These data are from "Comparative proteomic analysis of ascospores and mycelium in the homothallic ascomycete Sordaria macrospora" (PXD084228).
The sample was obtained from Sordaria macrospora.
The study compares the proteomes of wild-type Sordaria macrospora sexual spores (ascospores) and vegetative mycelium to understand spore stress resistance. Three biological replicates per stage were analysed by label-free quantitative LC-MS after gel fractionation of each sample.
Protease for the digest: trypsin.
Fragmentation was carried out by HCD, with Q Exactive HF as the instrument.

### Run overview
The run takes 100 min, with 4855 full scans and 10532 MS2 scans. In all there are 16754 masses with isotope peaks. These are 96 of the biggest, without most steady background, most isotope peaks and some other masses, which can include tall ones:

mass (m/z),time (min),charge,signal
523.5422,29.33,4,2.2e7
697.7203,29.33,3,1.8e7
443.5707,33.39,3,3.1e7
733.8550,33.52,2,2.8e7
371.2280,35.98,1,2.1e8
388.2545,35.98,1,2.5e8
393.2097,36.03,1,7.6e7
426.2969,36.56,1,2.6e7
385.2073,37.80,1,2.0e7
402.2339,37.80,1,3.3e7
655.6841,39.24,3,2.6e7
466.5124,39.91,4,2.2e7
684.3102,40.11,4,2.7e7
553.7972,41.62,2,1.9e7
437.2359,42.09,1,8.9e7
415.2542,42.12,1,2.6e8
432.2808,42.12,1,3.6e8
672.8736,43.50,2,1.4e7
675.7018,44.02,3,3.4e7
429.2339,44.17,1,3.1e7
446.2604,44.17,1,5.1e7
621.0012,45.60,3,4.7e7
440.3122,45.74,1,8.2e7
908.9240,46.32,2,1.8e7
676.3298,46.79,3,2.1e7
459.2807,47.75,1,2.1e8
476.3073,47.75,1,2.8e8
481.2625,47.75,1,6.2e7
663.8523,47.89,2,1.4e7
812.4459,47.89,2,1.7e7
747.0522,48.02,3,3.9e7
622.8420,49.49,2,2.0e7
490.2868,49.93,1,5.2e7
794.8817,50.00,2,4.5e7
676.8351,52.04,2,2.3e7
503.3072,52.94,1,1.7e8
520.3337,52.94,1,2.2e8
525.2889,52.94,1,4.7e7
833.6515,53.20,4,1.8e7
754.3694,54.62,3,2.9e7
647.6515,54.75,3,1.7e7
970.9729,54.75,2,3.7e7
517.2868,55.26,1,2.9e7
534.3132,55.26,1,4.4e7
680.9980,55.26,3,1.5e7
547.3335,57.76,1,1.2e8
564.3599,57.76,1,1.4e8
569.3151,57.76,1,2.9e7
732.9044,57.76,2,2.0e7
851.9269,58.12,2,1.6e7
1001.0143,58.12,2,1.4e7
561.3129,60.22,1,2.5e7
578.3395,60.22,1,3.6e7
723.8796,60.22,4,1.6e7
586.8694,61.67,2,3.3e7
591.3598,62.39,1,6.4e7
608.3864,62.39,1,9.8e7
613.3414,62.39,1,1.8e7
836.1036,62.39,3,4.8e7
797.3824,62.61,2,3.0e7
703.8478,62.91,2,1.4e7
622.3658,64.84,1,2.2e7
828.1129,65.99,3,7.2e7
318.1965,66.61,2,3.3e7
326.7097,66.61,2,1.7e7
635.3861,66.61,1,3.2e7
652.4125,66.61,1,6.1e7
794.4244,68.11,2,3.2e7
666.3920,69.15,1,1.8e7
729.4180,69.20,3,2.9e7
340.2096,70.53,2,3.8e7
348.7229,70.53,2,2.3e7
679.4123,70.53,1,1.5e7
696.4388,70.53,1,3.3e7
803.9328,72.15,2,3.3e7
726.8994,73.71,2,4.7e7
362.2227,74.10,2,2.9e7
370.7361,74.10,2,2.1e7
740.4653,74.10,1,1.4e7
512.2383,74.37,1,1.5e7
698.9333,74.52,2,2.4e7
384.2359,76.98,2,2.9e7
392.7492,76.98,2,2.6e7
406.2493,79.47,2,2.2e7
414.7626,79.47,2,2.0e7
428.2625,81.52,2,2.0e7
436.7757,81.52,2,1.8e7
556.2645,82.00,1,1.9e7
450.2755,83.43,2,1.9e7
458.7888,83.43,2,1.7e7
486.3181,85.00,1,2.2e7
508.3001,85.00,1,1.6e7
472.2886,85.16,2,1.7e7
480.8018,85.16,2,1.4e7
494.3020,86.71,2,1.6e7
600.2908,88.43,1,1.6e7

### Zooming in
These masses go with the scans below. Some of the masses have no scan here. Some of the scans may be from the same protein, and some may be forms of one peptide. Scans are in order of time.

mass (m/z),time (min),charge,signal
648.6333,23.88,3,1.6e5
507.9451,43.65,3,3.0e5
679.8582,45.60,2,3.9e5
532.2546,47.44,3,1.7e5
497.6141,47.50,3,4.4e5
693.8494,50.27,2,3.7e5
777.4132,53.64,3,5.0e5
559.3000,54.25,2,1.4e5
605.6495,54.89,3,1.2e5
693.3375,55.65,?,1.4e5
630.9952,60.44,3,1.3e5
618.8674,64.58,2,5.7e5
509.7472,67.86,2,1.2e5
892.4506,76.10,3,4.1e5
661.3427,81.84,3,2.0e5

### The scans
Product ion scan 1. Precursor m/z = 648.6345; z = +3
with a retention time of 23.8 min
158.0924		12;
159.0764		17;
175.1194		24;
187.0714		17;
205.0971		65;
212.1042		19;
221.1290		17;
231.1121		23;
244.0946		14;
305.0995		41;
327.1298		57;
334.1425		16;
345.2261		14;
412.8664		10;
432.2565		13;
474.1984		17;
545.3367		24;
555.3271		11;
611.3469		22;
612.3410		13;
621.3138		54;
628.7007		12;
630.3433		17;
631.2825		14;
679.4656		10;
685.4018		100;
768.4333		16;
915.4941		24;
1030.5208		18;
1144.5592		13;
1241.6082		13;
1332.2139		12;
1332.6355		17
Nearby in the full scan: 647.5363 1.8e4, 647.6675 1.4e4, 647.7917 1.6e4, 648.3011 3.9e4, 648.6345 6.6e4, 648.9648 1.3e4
Fragment ions: -
Potential peptides: not identified

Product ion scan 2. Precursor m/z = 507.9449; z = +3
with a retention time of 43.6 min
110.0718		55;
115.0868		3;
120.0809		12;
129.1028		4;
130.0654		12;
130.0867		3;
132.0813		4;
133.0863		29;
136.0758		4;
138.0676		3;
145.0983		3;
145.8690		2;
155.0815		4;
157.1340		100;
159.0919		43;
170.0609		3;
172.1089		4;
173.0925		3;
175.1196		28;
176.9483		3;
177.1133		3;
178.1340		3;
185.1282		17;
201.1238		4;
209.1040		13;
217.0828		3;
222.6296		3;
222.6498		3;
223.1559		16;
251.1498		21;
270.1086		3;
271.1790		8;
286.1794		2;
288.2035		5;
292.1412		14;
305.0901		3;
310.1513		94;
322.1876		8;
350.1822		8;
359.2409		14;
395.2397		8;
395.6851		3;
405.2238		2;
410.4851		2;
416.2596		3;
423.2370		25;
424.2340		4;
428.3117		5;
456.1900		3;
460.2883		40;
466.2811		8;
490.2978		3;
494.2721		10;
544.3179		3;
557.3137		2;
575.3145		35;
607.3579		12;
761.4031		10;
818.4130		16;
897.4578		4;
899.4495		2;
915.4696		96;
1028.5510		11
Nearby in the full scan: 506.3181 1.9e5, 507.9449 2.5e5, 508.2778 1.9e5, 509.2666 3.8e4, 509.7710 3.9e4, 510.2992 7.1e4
Fragment ions:
y1 +R 175.12
y2 +L 288.20
y3 +A 359.24
y4 +T 460.29
y5 +D 575.31
y6 +W 761.40
y7 +G 818.41
y8 +P 915.47
y9 +L 1028.55
b2 +AI 185.13
b3 +T 286.18
b5 +AH 494.27
b6 +L 607.36
y2-NH3 271.18
y8-H2O 897.46
a2 157.13
a5 466.28
int. TA-CO 145.10
int. PG 155.08
int. TA 173.09
int. AH 209.10
int. DT 217.08
int. HL-CO 223.16
int. HL 251.15
int. TAH-H2O 292.14
int. TAH 310.15
int. AHL 322.19
int. HLPG 405.22
int. ITAH 423.24
int. PGWD 456.19
imm. H 110.07
imm. W 159.09
Potential peptides:
1. AITAHLPGWDTALR [98%]
Source protein: PLP-dependent transferase (SMACR_08048, A0A8S8ZRG2)

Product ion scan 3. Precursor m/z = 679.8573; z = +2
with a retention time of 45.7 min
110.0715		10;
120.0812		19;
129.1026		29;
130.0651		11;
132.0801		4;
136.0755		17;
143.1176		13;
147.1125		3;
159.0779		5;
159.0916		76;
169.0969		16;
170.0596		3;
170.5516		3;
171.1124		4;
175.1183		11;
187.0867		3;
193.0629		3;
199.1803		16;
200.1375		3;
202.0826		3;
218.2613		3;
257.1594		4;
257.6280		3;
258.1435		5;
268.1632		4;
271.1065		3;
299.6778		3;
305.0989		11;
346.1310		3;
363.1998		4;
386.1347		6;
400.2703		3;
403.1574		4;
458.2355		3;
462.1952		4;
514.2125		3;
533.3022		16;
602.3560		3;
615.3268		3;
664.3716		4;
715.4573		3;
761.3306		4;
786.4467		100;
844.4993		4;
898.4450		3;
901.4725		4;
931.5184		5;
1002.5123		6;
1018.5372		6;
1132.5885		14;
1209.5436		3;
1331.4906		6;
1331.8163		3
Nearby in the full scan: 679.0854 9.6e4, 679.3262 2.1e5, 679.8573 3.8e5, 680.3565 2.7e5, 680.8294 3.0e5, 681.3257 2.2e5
Fragment ions:
y1 +R 175.12
y3 +ST 363.20
y5 +GI 533.30
y8 +PGV 786.45
y9 +D 901.47
y10 +T 1002.51
b2 +GI 171.11
b4 +WT 458.24
a2 143.12
int. GIS 258.14
int. WTD 403.16
imm. W 159.09
Potential peptides:
1. GIWTDPGVGISTR [99%]
Source protein: PLP-dependent transferase (SMACR_08048, A0A8S8ZRG2)

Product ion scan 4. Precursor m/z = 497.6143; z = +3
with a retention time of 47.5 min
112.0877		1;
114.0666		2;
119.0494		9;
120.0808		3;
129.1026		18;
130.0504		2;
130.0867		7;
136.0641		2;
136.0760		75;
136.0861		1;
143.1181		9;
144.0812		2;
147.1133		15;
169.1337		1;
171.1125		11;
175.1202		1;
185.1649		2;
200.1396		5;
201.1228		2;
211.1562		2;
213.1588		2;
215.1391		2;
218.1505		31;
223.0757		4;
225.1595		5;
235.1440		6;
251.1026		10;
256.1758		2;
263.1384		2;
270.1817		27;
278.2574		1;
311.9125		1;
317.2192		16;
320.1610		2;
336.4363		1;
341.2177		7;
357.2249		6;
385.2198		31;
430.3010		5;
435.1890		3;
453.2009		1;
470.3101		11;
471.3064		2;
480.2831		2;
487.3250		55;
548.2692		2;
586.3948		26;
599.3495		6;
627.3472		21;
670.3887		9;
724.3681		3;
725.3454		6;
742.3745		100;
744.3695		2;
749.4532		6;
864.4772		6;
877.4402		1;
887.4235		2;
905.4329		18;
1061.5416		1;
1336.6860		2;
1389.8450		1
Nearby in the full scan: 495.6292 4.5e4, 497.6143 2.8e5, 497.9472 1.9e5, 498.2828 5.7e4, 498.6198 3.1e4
Fragment ions:
y1 +K 147.11
y2 +A 218.15
y3 +V 317.22
y4 +L 430.30
y5 +G 487.33
y6 +V 586.39
y7 +Y 749.45
y8 +D 864.48
b2 +RV 256.18
b3 +E 385.22
b5 +LE 627.35
b6 +D 742.37
b7 +Y 905.43
b9 +VG 1061.54
y1-H2O 129.10
y1-NH3 130.09
y2-H2O 200.14
y2-NH3 201.12
b2-NH3^2 120.08
b6-H2O 724.37
b6-NH3 725.35
b7-H2O 887.42
a3 357.22
a5 599.35
a7 877.44
int. GL-CO 143.12
int. GL 171.11
int. LV-CO 185.16
int. LV 213.16
int. YV-CO 235.14
int. YV 263.14
int. VGL 270.18
int. YVG 320.16
int. GLVA 341.22
int. DYVG 435.19
imm. R-NH3 112.09
imm. Y 136.08
Potential peptides:
1. RVELEDYVGLVAK [99%]
Source protein: Fimbrin (SMACR_06170, A0A8S8ZRL9)

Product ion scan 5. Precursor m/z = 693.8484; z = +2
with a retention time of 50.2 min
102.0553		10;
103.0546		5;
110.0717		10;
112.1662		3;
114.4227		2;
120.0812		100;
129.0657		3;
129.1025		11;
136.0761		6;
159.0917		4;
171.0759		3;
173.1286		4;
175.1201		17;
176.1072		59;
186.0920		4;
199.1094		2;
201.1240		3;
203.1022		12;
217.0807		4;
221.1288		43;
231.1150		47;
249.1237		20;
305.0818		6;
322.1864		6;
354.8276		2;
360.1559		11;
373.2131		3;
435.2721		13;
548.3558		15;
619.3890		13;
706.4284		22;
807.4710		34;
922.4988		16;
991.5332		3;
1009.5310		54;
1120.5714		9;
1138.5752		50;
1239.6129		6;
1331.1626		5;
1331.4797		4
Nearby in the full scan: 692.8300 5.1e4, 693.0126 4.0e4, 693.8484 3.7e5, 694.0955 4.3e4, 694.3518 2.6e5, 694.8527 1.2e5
Fragment ions:
y1 +R 175.12
y2 +F 322.19
y3 +L 435.27
y4 +L 548.36
y5 +A 619.39
y6 +S 706.43
y7 +T 807.47
y8 +D 922.50
y9 +S 1009.53
y10 +E 1138.58
y11 +T 1239.61
b2 +FT 249.12
y10-H2O 1120.57
b2-H2O 231.12
b3-H2O 360.16
a2 221.13
int. ES 217.08
imm. E 102.06
imm. F 120.08
Potential peptides:
1. FTESDTSALLFR [99%]
Source protein: PLP-dependent transferase (SMACR_08048, A0A8S8ZRG2)

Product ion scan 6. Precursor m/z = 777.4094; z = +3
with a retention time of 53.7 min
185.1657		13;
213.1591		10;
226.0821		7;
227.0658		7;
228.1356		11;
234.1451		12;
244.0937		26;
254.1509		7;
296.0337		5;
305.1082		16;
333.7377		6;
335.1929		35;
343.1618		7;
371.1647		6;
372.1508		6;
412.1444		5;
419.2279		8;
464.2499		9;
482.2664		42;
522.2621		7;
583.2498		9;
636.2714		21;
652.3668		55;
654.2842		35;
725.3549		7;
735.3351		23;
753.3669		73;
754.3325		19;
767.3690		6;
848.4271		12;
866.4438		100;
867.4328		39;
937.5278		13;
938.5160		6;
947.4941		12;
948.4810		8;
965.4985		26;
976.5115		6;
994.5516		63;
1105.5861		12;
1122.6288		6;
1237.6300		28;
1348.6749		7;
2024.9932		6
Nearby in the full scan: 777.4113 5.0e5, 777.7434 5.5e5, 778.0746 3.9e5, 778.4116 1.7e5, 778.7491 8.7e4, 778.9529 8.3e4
Fragment ions:
y2 +SK 234.15
y3 +T 335.19
y4 +F 482.27
y6 +GI 652.37
y9 +AIT 937.53
y10 +G 994.55
y11 +Q 1122.63
y12 +D 1237.63
b2 +EN 244.09
b5 +HTT 583.25
b6 +A 654.28
b7 +V 753.37
b8 +L 866.44
b9 +V 965.50
y4-H2O 464.25
y11-NH3 1105.59
y13-NH3 1348.67
b2-H2O 226.08
b2-NH3 227.07
b6-H2O 636.27
b7-H2O 735.34
b8-H2O 848.43
b9-H2O 947.49
b9-NH3 948.48
a7 725.35
int. VL-CO 185.17
int. VL 213.16
int. VQ 228.14
int. VQD 343.16
int. QDQ 372.15
int. TGIF 419.23
Potential peptides:
1. ENHTTAVLVQDQGAITGIFTSK [99%]
Source protein: Ribosomal protein subunit S4 (SMACR_06066, A0A8S8ZKZ9)

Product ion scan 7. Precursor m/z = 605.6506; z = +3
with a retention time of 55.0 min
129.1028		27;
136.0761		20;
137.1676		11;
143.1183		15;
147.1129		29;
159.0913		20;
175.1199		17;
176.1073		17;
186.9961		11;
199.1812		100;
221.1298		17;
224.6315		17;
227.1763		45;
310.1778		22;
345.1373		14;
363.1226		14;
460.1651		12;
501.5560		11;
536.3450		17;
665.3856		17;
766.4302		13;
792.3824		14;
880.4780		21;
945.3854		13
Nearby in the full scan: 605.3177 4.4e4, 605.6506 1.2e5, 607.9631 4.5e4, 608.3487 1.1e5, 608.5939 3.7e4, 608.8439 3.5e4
Fragment ions:
y1 +K 147.11
y2 +Y 310.18
y4 +LL 536.35
y5 +E 665.39
y6 +T 766.43
y7 +N 880.48
b2 +LI 227.18
y1-H2O 129.10
a2 199.18
int. TEND 460.17
imm. Y 136.08
Potential peptides:
1. LIFTENDTNTELLYK via the M+1 peak [98%]
Source protein: Mannosyl-oligosaccharide glucosidase (SMACR_02453, A0A8S8ZVH8)

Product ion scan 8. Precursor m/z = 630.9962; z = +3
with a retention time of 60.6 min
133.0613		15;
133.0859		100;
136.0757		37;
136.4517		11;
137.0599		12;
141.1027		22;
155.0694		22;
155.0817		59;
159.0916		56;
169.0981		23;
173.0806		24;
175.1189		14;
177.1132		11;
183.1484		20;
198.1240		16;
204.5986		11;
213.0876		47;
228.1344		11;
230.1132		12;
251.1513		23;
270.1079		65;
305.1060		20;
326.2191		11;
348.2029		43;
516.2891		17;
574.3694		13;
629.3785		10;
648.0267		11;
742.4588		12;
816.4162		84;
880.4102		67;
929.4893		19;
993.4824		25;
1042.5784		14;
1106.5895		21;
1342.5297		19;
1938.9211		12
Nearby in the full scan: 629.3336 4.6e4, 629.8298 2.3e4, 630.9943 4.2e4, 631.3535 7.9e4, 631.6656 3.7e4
Fragment ions:
y1 +R 175.12
y6 880.41
y7 +I 993.48
y8 +I 1106.59
b2 +GP 155.08
b3 +D 270.11
y6-CH4SO 816.42
y8-CH4SO 1042.58
int. PLH 348.20
int. PAPLH 516.29
int. PLHII 574.37
int. PAPLHI 629.38
imm. W 159.09
Potential peptides:
1. GPDPAPLHIIPQM[Oxidation]WFR [90%]
Source protein: Mannosyl-oligosaccharide glucosidase (SMACR_02453, A0A8S8ZVH8)

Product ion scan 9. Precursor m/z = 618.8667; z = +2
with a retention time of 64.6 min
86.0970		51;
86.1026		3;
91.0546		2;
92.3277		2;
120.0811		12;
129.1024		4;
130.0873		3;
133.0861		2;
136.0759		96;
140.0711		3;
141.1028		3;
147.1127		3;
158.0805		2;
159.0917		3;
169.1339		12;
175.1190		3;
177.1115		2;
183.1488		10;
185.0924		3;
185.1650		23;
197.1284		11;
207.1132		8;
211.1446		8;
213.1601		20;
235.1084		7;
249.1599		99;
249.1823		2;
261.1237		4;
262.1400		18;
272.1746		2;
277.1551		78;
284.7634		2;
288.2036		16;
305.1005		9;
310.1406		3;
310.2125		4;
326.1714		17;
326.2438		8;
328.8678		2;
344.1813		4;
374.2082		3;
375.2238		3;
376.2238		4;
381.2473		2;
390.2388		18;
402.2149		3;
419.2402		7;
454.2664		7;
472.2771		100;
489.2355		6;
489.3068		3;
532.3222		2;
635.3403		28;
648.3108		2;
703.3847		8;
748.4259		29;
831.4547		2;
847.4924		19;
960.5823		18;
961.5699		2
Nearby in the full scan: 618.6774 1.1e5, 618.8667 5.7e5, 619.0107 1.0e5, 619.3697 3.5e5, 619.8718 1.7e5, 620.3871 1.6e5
Fragment ions:
y1 +K 147.11
y2 +D 262.14
y3 +L 375.22
y4 +P 472.28
y5 +Y 635.34
y6 +I 748.43
y7 +V 847.49
y8 +L 960.58
b2 +LY 277.16
b3 +L 390.24
b4 +V 489.31
y1-H2O 129.10
y1-NH3 130.09
y4-H2O 454.27
a2 249.16
int. PL-CO 183.15
int. LV-CO 185.17
int. PL 211.14
int. LV 213.16
int. YP 261.12
int. PLD 326.17
int. LVI 326.24
int. IYP 374.21
int. YLV 376.22
int. YPLD 489.24
imm. L/I 86.10
imm. Y 136.08
Potential peptides:
1. LYLVIYPLDK [99%]
Source protein: PLP-dependent transferase (SMACR_08048, A0A8S8ZRG2)

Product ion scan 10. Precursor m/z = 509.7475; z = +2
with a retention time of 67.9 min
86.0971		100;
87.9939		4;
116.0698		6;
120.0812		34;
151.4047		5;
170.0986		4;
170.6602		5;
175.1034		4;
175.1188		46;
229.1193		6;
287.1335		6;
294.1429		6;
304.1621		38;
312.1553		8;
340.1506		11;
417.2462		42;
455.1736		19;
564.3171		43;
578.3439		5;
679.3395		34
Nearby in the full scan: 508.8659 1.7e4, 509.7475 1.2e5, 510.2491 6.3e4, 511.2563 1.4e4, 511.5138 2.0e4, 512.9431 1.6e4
Fragment ions:
y1 +R 175.12
y2 +E 304.16
y3 +L 417.25
y4 +F 564.32
y5 +D 679.34
b3 +[Gln->pyro-Glu]-QDL 340.15
b4 +D 455.17
y2-NH3 287.13
a3 312.16
int. DL 229.12
imm. L/I 86.10
imm. F 120.08
Potential peptides:
1. [Gln->pyro-Glu]-QDLDFLER [99%]
Source protein: Mannosyl-oligosaccharide glucosidase (SMACR_02453, A0A8S8ZVH8)

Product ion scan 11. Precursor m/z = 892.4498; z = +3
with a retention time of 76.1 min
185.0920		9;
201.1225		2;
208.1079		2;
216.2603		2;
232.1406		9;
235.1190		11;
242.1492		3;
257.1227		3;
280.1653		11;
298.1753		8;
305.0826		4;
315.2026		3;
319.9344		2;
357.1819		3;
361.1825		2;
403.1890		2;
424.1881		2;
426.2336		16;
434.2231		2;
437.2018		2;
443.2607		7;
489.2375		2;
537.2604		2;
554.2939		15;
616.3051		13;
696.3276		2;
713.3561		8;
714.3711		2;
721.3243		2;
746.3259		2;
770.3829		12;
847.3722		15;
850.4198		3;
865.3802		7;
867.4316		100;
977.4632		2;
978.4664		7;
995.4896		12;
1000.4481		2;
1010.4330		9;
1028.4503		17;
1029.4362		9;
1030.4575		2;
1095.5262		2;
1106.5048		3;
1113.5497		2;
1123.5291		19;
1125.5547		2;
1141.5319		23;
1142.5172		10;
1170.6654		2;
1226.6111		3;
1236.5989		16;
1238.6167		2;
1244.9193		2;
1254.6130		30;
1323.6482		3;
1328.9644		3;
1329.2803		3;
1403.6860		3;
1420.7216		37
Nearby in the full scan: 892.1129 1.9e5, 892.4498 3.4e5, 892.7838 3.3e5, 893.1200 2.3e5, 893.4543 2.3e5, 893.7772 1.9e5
Fragment ions:
y2 +GR 232.14
y3 +E 361.18
y6 +PGT 616.31
y7 +P 713.36
y7^2 357.18
y8 +G 770.38
y9 +P 867.43
y9^2 434.22
y10 +Q 995.49
y14 1420.72
b2 +HP 235.12
b7 865.38
b8 +Y 1028.45
b9 +L 1141.53
b10 +L 1254.61
y7-NH3 696.33
y10-NH3 978.47
y10-H2O^2 489.24
y14-NH3 1403.69
b3-H2O 403.19
b6-H2O 746.33
b7-H2O 847.37
b7-H2O^2 424.19
b8-H2O 1010.43
b10-H2O 1236.60
a8 1000.45
int. PS 185.09
int. SL 201.12
int. LQ 242.15
int. QQ 257.12
int. LPS-H2O 280.17
int. LPS 298.18
int. PSLQ 426.23
int. PSLQQ 554.29
Potential peptides:
1. HPWDDITYLLPSLQQPGPPGTEGR via the M+1 peak [90%]
Source protein: ATP citrate synthase (acl1, A0A8S8ZNB4)

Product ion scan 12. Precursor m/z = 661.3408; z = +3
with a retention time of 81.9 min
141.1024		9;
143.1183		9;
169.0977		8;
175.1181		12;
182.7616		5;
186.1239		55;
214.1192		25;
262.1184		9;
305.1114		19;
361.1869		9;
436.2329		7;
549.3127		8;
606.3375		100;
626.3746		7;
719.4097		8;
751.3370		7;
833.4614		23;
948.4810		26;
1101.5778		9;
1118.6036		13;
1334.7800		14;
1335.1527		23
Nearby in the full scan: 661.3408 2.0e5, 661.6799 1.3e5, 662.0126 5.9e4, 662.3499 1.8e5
Fragment ions:
y1 +R 175.12
y3 +FN 436.23
y4 +L 549.31
y5 +G 606.34
y6 +I 719.41
y7 +N 833.46
y8 +D 948.48
y10 +GL 1118.60
b2 +NV 214.12
b3 +F 361.19
b7 751.34
y10-NH3 1101.58
a2 186.12
int. FN 262.12
Potential peptides:
1. NVFEGGFLGLDNIGLFNR [99%]
Source protein: Mannosyl-oligosaccharide glucosidase (SMACR_02453, A0A8S8ZVH8)

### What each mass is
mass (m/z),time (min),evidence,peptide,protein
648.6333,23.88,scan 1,no label,-
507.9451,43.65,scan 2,AITAHLPGWDTALR,PLP-dependent transferase (A0A8S8ZRG2)
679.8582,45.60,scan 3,GIWTDPGVGISTR,PLP-dependent transferase (A0A8S8ZRG2)
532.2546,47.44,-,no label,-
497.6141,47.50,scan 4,RVELEDYVGLVAK,Fimbrin (A0A8S8ZRL9)
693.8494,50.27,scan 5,FTESDTSALLFR,PLP-dependent transferase (A0A8S8ZRG2)
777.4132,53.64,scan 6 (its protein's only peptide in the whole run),ENHTTAVLVQDQGAITGIFTSK,Ribosomal protein subunit S4 (A0A8S8ZKZ9) (rests on one peptide)
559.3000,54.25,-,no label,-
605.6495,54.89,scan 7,LIFTENDTNTELLYK via the M+1 peak,Mannosyl-oligosaccharide glucosidase (A0A8S8ZVH8)
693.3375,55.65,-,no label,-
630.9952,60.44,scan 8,GPDPAPLHIIPQM[Oxidation]WFR,Mannosyl-oligosaccharide glucosidase (A0A8S8ZVH8)
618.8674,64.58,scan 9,LYLVIYPLDK,PLP-dependent transferase (A0A8S8ZRG2)
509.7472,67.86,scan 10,[Gln->pyro-Glu]-QDLDFLER,Mannosyl-oligosaccharide glucosidase (A0A8S8ZVH8)
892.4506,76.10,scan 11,HPWDDITYLLPSLQQPGPPGTEGR via the M+1 peak,acl1
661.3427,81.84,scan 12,NVFEGGFLGLDNIGLFNR,Mannosyl-oligosaccharide glucosidase (A0A8S8ZVH8)

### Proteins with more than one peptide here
- Scans 2, 3, 5 and 9: 4 peptides of PLP-dependent transferase (SMACR_08048, A0A8S8ZRG2). These scans cover residues 21-34, 108-119, 147-156 and 162-174 of its 549 residues.
- Scans 7, 8, 10 and 12: 4 peptides of Mannosyl-oligosaccharide glucosidase (SMACR_02453, A0A8S8ZVH8). These scans cover residues 200-215, 270-284, 520-527 and 549-566 of its 1047 residues.